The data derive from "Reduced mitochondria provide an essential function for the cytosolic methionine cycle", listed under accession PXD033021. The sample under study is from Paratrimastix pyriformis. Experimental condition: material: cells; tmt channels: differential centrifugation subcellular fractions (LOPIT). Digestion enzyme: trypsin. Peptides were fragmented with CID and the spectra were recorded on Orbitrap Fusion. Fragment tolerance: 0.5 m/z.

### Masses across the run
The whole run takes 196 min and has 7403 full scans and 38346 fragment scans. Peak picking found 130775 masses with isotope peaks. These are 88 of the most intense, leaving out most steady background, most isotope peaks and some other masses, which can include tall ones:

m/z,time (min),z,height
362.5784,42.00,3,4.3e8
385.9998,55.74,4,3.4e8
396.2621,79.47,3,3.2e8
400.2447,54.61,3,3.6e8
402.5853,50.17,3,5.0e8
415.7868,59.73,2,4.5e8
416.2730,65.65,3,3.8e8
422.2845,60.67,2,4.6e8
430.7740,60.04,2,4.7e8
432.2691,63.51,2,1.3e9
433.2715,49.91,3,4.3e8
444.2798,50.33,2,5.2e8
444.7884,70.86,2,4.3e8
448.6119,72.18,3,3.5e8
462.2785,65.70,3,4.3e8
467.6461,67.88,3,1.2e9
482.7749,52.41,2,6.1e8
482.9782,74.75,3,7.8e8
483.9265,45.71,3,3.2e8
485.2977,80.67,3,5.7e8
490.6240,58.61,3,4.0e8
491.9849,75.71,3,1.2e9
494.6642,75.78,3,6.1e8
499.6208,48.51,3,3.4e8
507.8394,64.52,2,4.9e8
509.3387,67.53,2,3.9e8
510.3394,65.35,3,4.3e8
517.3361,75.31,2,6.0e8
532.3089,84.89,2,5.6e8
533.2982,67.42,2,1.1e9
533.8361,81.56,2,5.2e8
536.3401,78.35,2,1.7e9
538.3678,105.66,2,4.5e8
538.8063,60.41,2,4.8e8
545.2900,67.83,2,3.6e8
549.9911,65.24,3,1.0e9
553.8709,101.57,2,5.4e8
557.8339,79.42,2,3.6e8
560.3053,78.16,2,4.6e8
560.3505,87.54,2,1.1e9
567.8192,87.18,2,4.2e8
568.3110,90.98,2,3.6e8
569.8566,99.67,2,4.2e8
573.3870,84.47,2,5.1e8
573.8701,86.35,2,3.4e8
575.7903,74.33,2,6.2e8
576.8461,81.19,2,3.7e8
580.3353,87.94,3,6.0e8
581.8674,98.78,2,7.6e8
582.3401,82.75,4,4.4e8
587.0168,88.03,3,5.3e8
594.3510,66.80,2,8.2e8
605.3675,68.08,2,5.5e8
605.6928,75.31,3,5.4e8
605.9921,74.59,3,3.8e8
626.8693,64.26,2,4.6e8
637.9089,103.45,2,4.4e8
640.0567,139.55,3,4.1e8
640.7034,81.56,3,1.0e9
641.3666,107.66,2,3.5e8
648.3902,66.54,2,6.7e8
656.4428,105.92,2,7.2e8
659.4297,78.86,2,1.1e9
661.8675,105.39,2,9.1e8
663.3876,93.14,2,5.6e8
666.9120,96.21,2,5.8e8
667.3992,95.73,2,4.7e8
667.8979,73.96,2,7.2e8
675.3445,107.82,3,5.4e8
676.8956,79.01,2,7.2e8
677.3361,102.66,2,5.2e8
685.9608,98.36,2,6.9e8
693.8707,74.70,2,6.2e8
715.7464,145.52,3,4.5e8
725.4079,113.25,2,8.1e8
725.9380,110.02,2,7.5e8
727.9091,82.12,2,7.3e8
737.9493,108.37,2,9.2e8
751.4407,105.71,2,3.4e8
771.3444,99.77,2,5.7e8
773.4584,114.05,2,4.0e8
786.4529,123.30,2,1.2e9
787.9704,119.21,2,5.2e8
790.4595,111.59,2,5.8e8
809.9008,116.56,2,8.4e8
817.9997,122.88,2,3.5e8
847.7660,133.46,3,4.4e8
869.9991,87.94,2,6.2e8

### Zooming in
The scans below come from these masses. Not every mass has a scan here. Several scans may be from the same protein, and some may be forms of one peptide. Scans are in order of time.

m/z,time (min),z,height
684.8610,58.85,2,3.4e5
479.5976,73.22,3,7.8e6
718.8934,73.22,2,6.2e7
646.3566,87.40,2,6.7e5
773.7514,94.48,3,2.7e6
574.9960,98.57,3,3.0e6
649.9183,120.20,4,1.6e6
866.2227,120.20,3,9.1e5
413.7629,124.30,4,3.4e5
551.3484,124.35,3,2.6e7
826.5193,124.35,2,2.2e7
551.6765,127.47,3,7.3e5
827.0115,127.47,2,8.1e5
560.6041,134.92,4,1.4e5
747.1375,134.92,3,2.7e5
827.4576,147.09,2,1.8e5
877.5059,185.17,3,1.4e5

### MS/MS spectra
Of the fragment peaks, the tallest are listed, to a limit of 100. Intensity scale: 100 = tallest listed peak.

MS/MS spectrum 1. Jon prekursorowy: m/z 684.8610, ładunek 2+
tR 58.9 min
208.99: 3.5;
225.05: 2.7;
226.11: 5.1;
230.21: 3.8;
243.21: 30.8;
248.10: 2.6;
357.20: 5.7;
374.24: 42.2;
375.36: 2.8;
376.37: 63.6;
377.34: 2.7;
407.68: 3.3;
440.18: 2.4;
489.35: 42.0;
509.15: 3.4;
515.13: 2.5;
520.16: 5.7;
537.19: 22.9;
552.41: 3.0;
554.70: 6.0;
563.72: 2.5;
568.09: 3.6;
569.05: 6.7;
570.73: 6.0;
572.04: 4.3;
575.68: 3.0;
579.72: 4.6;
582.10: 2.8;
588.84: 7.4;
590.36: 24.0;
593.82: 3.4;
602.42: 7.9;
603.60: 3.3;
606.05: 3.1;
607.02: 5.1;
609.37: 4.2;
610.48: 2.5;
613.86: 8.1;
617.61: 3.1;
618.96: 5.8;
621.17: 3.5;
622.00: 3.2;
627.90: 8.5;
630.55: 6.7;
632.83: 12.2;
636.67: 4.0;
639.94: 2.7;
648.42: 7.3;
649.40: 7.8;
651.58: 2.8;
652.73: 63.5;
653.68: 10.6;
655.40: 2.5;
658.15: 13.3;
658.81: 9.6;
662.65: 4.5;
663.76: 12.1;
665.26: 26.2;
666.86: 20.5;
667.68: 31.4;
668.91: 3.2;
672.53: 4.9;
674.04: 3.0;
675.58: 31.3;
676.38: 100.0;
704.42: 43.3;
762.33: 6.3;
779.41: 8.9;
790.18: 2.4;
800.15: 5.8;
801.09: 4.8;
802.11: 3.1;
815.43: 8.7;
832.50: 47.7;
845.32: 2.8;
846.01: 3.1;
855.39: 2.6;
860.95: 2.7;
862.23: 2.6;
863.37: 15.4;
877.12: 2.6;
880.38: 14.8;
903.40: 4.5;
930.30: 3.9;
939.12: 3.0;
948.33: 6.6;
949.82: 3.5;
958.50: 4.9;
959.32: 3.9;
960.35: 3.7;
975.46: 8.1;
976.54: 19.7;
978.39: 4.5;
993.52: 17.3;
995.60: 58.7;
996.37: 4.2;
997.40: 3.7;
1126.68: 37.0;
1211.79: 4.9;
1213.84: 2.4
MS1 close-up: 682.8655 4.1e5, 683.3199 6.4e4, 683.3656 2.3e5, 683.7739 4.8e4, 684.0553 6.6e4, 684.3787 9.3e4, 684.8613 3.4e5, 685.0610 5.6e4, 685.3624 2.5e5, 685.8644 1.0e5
Fragment ions:
  376.37 y1 +K(+229.16)
  489.35 y2 +L
  590.36 y3 +T
  704.42 y4 +N
  832.50 y5 +Q
  995.60 y6 +Y
  1126.68 y7 +M
  627.90 y8++ +Q
  243.21 b2 +NQ
  374.24 b3 +M
  537.19 b4 +Y
  665.26 b5 +Q
  779.41 b6 +N
  880.38 b7 +T
  993.52 b8 +L
  815.43 y5-NH3
  225.05 b2-H2O
  226.11 b2-NH3
  357.20 b3-NH3
  520.16 b4-NH3
  762.33 b6-NH3
  863.37 b7-NH3
  975.46 b8-H2O
  976.54 b8-NH3
  675.58 p-H2O++
  375.36 b3 isotope
  377.34 y1 isotope
Proposed peptides: {"NQMYQNTLK(+229.16)": "99%"}

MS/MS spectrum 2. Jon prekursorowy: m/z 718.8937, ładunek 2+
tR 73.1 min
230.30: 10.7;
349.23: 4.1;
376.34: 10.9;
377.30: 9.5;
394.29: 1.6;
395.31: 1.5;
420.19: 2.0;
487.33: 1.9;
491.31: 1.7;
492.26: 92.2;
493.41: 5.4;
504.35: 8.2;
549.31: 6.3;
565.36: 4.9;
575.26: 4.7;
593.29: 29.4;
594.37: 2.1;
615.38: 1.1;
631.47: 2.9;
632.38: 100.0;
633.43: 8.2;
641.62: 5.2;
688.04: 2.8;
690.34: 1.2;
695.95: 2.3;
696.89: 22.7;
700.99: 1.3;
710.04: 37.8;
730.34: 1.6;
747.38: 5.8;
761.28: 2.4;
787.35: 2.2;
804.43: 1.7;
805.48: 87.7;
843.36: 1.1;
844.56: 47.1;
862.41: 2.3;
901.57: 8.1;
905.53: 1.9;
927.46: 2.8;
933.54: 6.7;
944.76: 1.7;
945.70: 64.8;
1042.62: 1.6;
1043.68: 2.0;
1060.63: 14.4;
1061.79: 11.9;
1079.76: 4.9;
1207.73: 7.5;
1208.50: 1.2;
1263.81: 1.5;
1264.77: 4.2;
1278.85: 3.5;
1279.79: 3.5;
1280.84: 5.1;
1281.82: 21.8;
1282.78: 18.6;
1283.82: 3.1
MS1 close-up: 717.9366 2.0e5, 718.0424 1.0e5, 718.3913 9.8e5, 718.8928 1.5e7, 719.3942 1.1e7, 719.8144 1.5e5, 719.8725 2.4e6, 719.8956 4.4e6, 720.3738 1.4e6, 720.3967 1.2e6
Fragment ions:
  376.34 y1 +K(+229.16)
  504.35 y2 +Q
  632.38 y4 +GA
  747.38 y5 +D
  844.56 y6 +P
  945.70 y7 +T
  1060.63 y8 +D
  377.30 b1 +(+229.16)-F
  492.26 b2 +D
  593.29 b3 +T
  805.48 b5 +PD
  862.41 b6 +G
  933.54 b7 +A
  1042.62 y8-H2O
  787.35 b5-H2O
  349.23 a1
  565.36 a3
  710.04 p-H2O++
  493.41 b2 isotope
  594.37 b3 isotope
  633.43 y4 isotope
  1061.79 y8 isotope
Proposed peptides: {"(+229.16)-FDTPDGAQK(+229.16)": "99%"}

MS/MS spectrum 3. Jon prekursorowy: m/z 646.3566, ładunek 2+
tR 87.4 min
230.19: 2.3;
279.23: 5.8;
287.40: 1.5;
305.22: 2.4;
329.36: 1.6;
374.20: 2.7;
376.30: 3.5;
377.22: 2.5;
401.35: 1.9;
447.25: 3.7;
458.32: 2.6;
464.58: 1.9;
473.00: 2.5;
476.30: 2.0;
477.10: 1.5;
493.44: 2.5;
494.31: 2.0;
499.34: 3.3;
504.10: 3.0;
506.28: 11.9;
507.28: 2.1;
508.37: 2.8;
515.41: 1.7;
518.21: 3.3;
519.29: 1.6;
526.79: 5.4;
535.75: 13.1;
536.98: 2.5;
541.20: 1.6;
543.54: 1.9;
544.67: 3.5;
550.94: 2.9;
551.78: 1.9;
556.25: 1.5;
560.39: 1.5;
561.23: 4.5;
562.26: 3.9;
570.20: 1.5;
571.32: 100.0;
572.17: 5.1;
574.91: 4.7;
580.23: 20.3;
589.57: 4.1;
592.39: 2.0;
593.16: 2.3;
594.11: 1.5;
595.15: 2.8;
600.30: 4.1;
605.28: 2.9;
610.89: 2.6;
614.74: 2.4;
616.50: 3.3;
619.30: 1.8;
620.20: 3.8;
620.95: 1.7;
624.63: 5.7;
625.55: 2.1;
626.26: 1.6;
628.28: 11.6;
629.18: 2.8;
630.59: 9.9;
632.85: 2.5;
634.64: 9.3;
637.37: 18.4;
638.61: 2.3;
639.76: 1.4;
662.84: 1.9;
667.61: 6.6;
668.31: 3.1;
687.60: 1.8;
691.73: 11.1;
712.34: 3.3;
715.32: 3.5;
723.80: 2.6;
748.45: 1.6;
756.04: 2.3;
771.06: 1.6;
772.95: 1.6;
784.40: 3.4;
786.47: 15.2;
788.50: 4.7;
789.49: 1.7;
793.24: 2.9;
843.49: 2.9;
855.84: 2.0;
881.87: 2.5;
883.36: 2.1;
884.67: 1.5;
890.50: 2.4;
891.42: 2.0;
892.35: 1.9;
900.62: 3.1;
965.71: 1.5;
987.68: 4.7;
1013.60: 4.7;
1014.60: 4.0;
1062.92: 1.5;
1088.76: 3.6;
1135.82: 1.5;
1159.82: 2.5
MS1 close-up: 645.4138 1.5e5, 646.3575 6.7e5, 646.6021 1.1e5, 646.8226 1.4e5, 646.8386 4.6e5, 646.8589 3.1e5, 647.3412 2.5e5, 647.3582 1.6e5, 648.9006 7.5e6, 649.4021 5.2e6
Fragment ions:
  305.22 y3 +TAN
  506.28 y6 +GGS
  605.28 y7 +V
  499.34 b3 +(+229.16)-VGI
  600.30 b4 +T
  786.47 b6 +SV
  843.49 b7 +G
  900.62 b8 +G
  987.68 b9 +S
  1088.76 b10 +T
  1159.82 b11 +A
  374.20 y4-H2O
  637.37 p-H2O++
  507.28 y6 isotope
Proposed peptides: {"(+229.16)-VGITSVGGSTAN": "90%"}

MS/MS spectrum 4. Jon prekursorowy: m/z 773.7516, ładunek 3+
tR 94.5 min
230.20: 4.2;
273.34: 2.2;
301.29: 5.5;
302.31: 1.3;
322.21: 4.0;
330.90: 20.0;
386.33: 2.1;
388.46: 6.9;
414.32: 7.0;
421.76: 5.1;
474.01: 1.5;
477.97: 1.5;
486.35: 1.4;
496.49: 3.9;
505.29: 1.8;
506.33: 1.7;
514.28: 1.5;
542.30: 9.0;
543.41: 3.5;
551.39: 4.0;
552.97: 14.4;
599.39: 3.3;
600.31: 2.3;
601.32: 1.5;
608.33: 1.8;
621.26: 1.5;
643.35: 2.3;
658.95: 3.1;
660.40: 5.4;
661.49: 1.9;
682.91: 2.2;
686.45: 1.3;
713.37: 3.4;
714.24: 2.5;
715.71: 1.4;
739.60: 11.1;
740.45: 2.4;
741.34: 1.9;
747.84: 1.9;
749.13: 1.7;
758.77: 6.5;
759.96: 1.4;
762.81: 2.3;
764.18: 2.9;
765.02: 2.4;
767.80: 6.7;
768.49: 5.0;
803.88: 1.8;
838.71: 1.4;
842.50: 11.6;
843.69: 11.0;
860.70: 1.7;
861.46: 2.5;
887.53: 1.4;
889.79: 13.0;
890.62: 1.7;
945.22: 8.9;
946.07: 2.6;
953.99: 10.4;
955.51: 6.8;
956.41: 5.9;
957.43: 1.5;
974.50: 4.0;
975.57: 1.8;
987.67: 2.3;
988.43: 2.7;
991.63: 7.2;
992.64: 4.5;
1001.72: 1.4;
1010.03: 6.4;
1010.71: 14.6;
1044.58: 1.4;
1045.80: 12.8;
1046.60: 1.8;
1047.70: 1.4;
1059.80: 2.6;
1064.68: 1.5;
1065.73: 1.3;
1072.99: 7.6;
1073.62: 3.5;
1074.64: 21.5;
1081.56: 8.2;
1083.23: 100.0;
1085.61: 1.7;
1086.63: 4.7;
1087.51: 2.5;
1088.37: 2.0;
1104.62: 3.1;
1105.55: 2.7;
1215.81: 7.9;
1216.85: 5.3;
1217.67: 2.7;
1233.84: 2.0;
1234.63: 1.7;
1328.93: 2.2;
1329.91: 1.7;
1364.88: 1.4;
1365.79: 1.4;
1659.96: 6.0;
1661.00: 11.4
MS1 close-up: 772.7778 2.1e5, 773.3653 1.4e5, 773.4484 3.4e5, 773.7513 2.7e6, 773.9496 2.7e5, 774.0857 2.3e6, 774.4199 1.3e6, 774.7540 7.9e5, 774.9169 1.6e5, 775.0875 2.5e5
Fragment ions:
  660.40 y3 +QK(+229.16)R
  330.90 y3++
  388.46 y4++ +D
  991.63 y6 +SE
  496.49 y6++
  1104.62 y7 +I
  552.97 y7++
  1233.84 y8 +E
  682.91 y9++ +M
  739.60 y10++ +L
  889.79 y13++ +GNE
  1010.03 y15++ +LQ
  301.29 b1 +(+229.16)-A
  414.32 b2 +L
  542.30 b3 +Q
  599.39 b4 +G
  713.37 b5 +N
  842.50 b6 +E
  955.51 b7 +L
  1328.93 b10 +MEI
  1659.96 b13 +SED
  643.35 y3-NH3
  974.50 y6-NH3
  273.34 a1
  386.33 a2
  543.41 b3 isotope
  661.49 y3 isotope
  975.57 y6-NH3 isotope
  992.64 y6 isotope
  1105.55 y7 isotope
  1329.91 b10 isotope
Proposed peptides: {"(+229.16)-ALQGNELMEISEDQK(+229.16)R": "99%"}

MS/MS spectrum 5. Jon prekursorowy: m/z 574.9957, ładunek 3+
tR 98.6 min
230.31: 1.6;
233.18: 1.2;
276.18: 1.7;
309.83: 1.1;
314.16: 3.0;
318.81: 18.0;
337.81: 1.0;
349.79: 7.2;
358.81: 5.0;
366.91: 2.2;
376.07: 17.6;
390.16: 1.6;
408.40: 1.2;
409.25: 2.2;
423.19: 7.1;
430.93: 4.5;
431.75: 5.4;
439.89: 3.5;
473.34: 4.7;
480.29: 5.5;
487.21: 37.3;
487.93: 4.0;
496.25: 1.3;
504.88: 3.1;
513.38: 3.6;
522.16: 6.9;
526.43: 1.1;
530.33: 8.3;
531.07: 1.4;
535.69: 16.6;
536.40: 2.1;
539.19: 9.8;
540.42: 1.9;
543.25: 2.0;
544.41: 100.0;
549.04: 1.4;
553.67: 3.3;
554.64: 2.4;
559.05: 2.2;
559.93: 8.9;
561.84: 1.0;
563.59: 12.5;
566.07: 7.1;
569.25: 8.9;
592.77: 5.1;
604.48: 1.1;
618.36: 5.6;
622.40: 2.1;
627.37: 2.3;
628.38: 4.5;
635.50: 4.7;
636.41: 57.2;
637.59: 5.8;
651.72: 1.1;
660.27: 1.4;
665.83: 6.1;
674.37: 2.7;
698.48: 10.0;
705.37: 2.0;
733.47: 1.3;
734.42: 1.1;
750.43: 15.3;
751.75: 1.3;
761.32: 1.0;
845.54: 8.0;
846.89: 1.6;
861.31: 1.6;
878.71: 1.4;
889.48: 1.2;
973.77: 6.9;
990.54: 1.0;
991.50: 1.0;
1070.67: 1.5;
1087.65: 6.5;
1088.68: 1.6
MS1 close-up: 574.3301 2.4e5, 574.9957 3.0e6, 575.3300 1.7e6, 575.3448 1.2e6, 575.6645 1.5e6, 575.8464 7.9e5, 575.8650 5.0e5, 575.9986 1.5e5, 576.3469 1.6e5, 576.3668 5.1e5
Fragment ions:
  539.19 y2 +YK(+229.16)
  636.41 y3 +P
  318.81 y3++
  750.43 y4 +N
  376.07 y4++
  439.89 y5++ +Q
  513.38 y6++ +F
  622.40 y8++ +FA
  480.29 b2 +(+229.16)-LH
  627.37 b3 +F
  698.48 b4 +A
  349.79 b4++
  845.54 b5 +F
  423.19 b5++
  487.21 b6++ +Q
  1087.65 b7 +N
  544.41 b7++
  592.77 b8++ +P
  674.37 b9++ +Y
  618.36 y3-H2O
  535.69 b7-H2O++ or b7-NH3++
  569.25 p-H2O+++
  637.59 y3 isotope
  1088.68 b7 isotope
Proposed peptides: {"(+229.16)-LHFAFQNPYK(+229.16)": "99%"}

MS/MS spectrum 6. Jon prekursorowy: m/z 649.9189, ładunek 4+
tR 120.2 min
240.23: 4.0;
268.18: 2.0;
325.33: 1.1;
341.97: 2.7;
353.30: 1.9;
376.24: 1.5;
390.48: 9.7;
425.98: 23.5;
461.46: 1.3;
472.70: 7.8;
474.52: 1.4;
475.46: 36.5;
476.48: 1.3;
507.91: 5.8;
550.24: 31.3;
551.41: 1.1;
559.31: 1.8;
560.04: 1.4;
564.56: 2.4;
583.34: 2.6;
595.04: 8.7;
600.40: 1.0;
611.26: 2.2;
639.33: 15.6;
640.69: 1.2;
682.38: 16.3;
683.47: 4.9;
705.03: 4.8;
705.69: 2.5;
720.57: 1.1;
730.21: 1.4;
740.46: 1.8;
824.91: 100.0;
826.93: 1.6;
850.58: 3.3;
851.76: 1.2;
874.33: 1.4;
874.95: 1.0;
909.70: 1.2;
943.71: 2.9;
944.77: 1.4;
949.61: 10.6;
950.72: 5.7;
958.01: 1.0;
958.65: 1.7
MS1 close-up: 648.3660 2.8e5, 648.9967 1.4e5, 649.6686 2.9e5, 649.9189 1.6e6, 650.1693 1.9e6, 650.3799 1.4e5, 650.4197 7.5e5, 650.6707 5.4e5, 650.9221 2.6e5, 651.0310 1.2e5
Fragment ions:
  943.71 y4
  472.70 y4++
  507.91 y5++ +A
  564.56 y6++ +L
  705.03 y9++ +LPA
  824.91 y12++ +PAA
  639.33 y15+++ +PAV
  611.26 b5
  682.38 b6 +A
  390.48 b7++ +P
  850.58 b8 +A
  425.98 b8++
  949.61 b9 +V
  475.46 b9++
  595.04 b12++ +PAA
  550.24 y12+++ or b11-H2O++
  683.47 b6 isotope
  851.76 b8 isotope
  944.77 y4 isotope
  950.72 b9 isotope
Proposed peptides: {"(+229.16)-AAPAAAPAVPAALPALAPIK(+229.16)K(+229.16)": "99%"}

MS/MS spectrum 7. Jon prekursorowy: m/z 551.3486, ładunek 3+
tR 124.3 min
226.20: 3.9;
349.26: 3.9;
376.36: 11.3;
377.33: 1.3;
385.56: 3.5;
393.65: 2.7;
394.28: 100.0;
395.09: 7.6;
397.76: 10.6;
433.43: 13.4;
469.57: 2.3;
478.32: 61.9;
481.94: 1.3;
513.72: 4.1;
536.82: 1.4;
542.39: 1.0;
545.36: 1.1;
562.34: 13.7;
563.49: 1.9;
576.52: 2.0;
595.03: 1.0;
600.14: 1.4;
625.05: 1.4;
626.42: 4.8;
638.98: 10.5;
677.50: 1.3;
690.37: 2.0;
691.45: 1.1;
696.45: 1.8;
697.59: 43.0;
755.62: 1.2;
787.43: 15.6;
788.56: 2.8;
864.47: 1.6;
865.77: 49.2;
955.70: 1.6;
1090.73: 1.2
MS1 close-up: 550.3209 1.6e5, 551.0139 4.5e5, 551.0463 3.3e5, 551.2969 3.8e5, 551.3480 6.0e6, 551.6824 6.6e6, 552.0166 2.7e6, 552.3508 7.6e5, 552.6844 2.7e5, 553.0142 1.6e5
Fragment ions:
  376.36 y1 +K(+229.16)
  562.34 y2 +W
  690.37 y3 +Q
  787.43 y4 +P
  394.28 y4++
  955.70 y6 +PA
  478.32 y6++
  626.42 b4
  697.59 b5 +A
  349.26 b5++
  397.76 b6++ +P
  865.77 b7 +A
  433.43 b7++
  1090.73 b9 +PQ
  638.98 b10++ +W
  469.57 y6-H2O++
  377.33 y1 isotope
  563.49 y2 isotope
  691.45 y3 isotope
  788.56 y4 isotope
Proposed peptides: {"(+229.16)-VLALAPAPQWK(+229.16)": "99%"}

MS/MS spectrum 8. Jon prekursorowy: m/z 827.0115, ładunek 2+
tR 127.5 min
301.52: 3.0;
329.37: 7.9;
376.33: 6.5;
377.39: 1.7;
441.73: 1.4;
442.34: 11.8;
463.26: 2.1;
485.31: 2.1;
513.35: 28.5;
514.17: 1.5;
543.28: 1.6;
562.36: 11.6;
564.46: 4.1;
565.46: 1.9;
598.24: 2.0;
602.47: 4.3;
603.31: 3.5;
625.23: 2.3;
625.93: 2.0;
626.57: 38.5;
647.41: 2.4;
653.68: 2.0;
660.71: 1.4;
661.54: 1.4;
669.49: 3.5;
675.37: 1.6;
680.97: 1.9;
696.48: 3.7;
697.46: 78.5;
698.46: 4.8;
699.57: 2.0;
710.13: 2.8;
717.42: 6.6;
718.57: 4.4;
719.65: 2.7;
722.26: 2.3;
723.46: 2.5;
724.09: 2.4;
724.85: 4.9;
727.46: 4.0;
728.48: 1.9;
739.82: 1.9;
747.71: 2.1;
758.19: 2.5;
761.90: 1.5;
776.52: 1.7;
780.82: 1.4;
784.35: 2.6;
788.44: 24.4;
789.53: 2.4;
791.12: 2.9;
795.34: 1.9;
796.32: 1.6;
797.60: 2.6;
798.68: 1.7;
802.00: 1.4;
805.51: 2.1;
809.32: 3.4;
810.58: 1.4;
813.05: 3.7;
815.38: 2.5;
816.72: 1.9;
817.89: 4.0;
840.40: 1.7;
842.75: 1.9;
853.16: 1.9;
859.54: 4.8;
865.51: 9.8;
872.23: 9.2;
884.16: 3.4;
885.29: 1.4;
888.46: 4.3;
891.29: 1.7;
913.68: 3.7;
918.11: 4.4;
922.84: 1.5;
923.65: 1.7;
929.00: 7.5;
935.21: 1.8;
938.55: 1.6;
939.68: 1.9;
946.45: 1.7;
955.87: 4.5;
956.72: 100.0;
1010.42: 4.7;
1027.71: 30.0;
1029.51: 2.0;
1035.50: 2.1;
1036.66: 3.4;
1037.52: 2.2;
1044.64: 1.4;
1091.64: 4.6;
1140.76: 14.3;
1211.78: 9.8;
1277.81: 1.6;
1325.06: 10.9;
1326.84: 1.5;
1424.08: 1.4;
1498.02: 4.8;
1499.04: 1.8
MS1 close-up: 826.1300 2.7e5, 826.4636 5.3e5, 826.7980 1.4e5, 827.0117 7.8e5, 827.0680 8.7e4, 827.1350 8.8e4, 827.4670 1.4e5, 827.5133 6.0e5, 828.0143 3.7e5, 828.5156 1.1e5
Against scan 7, this peptide measures about 0.98 Da heavier. Shared peaks include scan 7's b4, b5, b7, y1 and y2.
Fragment ions:
  376.33 y1 +K(+229.16)
  562.36 y2 +W
  788.44 y4 +PQ(+0.98)
  859.54 y5 +A
  956.72 y6 +P
  1027.71 y7 +A
  1140.76 y8 +L
  1211.78 y9 +A
  1325.06 y10 +L
  329.37 b1 +(+229.16)-V
  442.34 b2 +L
  513.35 b3 +A
  626.57 b4 +L
  697.46 b5 +A
  865.51 b7 +PA
  1091.64 b9 +PQ(+0.98)
  485.31 a3
  669.49 a5
  377.39 y1 isotope
  514.17 b3 isotope
  698.46 b5 isotope
  789.53 y4 isotope
Proposed peptides: {"(+229.16)-VLALAPAPQ(+0.98)WK(+229.16)": "98%"}

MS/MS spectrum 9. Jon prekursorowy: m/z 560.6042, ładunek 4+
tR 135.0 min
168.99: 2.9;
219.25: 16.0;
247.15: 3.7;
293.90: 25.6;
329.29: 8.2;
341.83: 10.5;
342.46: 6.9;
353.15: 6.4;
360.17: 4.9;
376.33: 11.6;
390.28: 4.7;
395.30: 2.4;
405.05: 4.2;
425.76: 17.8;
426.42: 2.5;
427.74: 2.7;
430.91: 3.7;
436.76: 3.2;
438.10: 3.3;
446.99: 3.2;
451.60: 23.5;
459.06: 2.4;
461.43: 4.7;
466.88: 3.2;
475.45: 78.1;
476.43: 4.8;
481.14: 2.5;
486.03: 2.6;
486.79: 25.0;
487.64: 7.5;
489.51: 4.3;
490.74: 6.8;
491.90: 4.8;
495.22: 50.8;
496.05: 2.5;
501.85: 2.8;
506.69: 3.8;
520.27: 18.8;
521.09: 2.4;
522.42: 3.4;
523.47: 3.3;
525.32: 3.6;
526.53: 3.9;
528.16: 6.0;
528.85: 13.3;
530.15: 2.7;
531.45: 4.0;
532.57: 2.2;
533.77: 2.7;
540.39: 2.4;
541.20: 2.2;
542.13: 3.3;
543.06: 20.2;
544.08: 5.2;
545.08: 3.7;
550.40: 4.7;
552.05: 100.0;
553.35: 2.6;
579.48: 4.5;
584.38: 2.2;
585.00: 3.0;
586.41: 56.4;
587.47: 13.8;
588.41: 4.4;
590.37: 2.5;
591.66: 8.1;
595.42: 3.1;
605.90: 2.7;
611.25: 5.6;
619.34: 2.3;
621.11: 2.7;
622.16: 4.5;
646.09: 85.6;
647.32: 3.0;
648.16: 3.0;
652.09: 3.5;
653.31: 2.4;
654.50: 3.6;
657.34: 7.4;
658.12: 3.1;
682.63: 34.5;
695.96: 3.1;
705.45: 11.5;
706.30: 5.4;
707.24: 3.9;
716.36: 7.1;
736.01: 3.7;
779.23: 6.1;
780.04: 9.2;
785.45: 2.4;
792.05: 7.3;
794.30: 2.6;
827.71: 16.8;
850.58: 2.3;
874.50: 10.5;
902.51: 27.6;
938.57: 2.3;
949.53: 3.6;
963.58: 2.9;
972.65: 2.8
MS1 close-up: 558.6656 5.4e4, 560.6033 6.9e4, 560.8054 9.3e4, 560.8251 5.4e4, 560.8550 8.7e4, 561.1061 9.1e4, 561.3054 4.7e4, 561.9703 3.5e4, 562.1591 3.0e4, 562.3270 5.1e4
Against scan 6, this peptide measures about 357.26 Da lighter. Recurring here: scan 6's b6, b8++, b9 and b9++. Shifted by that mass, divided by the ion's charge: that scan's y4 to 586.41 (y3 here), y4++ to 293.90 (y3++ here), y5++ to 329.29 (y4++ here), y12++ to 646.09 (y11++ here).
Fragment ions:
  376.33 y1 +K(+229.16)
  489.51 y2 +I
  586.41 y3 +P
  293.90 y3++
  329.29 y4++ +A
  938.57 y7 +PAL
  646.09 y11++
  540.39 b4
  682.63 b6 +AA
  341.83 b6++
  425.76 b8++ +PA
  949.53 b9 +V
  475.45 b9++
  827.71 b17++
  587.47 y3 isotope
Proposed peptides: {"(+229.16)-AAPAAAPAVPAALPALAPIK(+229.16)": "99%"}

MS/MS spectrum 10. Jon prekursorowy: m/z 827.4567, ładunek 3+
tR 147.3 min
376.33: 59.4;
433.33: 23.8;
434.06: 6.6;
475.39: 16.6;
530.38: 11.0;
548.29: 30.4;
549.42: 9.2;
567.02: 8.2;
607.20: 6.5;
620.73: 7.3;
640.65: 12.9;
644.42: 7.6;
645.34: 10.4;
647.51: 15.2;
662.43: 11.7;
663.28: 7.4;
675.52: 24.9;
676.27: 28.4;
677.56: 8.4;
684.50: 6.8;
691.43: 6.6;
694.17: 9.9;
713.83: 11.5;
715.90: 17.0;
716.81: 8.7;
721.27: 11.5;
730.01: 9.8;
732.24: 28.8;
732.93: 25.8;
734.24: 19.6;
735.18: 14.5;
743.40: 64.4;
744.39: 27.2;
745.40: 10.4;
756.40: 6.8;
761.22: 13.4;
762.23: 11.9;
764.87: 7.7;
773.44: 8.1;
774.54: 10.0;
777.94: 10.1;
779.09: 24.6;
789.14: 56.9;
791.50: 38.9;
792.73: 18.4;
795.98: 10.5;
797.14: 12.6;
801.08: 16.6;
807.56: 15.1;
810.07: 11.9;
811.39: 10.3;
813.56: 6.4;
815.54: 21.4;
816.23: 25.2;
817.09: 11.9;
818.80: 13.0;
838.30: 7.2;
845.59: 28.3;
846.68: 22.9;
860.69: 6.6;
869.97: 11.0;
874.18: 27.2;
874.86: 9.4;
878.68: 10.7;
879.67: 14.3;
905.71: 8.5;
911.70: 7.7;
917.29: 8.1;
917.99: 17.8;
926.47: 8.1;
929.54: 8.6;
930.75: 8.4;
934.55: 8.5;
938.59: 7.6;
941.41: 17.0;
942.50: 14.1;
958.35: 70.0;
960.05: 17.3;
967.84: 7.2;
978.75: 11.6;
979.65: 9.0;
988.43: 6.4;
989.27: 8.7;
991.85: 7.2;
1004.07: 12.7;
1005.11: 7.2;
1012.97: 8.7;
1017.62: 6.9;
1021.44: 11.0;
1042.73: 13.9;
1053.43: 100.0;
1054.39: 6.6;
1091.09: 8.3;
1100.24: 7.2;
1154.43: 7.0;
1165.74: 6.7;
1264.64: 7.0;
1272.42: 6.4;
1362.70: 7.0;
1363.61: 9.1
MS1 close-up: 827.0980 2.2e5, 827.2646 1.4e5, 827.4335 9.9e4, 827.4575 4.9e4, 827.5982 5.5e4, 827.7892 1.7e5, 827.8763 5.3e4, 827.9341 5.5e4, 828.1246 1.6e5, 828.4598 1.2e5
Fragment ions:
  376.33 y1 +K(+229.16)
  433.33 y2 +G
  548.29 y3 +D
  647.51 y4 +V
  791.50 y6 +GS
  1017.62 y8 +IL
  815.54 b5
  789.14 b12++
  845.59 b13++ +L
  874.18 b14++ +G
  1053.43 b18++
  530.38 y3-H2O
  773.44 y6-H2O
  958.35 b16-H2O++
  743.40 y13-H2O++ or y13-NH3++
  549.42 y3 isotope
Proposed peptides: {"(+229.16)-QIC(+57.02)IAYEDGAIILGSVDGK(+229.16)": "99%"}

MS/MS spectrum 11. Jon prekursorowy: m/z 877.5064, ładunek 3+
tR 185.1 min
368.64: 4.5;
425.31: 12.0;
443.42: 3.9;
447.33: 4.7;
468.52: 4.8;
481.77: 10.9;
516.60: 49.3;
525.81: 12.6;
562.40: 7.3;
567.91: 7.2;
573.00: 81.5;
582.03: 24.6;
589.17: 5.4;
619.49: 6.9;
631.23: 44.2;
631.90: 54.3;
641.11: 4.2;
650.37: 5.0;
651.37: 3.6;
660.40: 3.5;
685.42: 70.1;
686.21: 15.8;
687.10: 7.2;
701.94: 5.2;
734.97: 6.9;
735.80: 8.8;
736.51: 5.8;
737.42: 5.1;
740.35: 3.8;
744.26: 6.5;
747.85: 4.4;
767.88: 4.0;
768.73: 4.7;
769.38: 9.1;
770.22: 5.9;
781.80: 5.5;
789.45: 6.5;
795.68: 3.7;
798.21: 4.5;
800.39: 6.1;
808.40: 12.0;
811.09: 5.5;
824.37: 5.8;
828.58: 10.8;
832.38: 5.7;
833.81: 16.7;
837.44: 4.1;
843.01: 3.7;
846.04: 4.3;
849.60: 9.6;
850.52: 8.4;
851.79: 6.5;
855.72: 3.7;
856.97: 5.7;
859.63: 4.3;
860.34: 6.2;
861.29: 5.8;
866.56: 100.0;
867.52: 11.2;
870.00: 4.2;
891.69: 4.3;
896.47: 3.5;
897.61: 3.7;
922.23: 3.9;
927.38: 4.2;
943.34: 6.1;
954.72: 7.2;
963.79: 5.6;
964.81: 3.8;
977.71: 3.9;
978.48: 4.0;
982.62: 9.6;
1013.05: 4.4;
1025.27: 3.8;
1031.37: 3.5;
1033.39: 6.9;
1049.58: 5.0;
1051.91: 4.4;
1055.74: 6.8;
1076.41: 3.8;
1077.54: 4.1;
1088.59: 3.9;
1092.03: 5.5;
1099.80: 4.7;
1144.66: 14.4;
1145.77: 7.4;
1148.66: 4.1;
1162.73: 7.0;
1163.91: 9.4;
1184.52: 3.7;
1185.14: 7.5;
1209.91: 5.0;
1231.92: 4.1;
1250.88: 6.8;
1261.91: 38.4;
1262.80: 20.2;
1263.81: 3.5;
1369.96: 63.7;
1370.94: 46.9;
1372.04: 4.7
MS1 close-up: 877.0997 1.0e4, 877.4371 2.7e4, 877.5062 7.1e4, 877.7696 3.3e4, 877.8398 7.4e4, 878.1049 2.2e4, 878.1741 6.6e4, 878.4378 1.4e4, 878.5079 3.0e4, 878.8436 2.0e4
Fragment ions:
  562.40 y2 +WK(+229.16)
  1144.66 y8
  573.00 y8++
  1369.96 y10 +PQ
  685.42 y10++
  736.51 b4
  849.60 b5 +L
  425.31 b5++
  1049.58 b7 +LS
  1162.73 b8 +L
  582.03 b8++
  1261.91 b9 +V
  631.23 b9++
  1145.77 y8 isotope
  1262.80 b9 isotope
  1370.94 y10 isotope
Proposed peptides: {"(+229.16)-YPVFLLSLVPQPGVDVDWK(+229.16)": "99%"}

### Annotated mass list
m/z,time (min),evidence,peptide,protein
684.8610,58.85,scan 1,NQMYQNTLK(+229.16),Non-specific serine/threonine protein kinase (A0ABQ8UAS8)
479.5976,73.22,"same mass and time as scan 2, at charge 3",(+229.16)-FDTPDGAQK(+229.16),Lupus La protein (A0ABQ8UE43)
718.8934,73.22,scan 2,(+229.16)-FDTPDGAQK(+229.16),Lupus La protein (A0ABQ8UE43)
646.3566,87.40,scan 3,(+229.16)-VGITSVGGSTAN,Non-specific serine/threonine protein kinase (A0ABQ8UAS8)
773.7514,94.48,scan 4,(+229.16)-ALQGNELMEISEDQK(+229.16)R,Lupus La protein (A0ABQ8UE43)
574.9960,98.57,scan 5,(+229.16)-LHFAFQNPYK(+229.16),Non-specific serine/threonine protein kinase (A0ABQ8UAS8)
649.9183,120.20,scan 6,(+229.16)-AAPAAAPAVPAALPALAPIK(+229.16)K(+229.16),Lupus La protein (A0ABQ8UE43)
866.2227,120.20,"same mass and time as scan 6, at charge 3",(+229.16)-AAPAAAPAVPAALPALAPIK(+229.16)K(+229.16),Lupus La protein (A0ABQ8UE43)
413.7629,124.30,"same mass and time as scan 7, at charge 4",(+229.16)-VLALAPAPQWK(+229.16),Lupus La protein (A0ABQ8UE43)
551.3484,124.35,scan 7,(+229.16)-VLALAPAPQWK(+229.16),Lupus La protein (A0ABQ8UE43)
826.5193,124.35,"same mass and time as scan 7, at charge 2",(+229.16)-VLALAPAPQWK(+229.16),Lupus La protein (A0ABQ8UE43)
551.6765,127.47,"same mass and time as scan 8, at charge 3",(+229.16)-VLALAPAPQ(+0.98)WK(+229.16),Lupus La protein (A0ABQ8UE43)
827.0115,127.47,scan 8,(+229.16)-VLALAPAPQ(+0.98)WK(+229.16),Lupus La protein (A0ABQ8UE43)
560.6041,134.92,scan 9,(+229.16)-AAPAAAPAVPAALPALAPIK(+229.16),Lupus La protein (A0ABQ8UE43)
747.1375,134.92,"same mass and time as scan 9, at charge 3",(+229.16)-AAPAAAPAVPAALPALAPIK(+229.16),Lupus La protein (A0ABQ8UE43)
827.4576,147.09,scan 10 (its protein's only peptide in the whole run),(+229.16)-QIC(+57.02)IAYEDGAIILGSVDGK(+229.16),Voltage-gated potassium channel subunit beta (A0ABQ8UMT1) (rests on one peptide)
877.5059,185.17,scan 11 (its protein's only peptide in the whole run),(+229.16)-YPVFLLSLVPQPGVDVDWK(+229.16),Glycerophosphodiesterase GDE1 (A0ABQ8UIZ0) (rests on one peptide)

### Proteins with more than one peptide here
- Scans 1, 3 and 5: 3 peptides of Non-specific serine/threonine protein kinase (PAPYR_10880, A0ABQ8UAS8). These scans cover residues 261-270, 345-356 and 409-417 of its 553 residues.
- Scans 2, 4, 6, 7, 8 and 9: 5 peptides of Lupus La protein (PAPYR_6910, A0ABQ8UE43). These scans cover residues 6-26, 79-94, 167-177 and 254-262 of its 333 residues.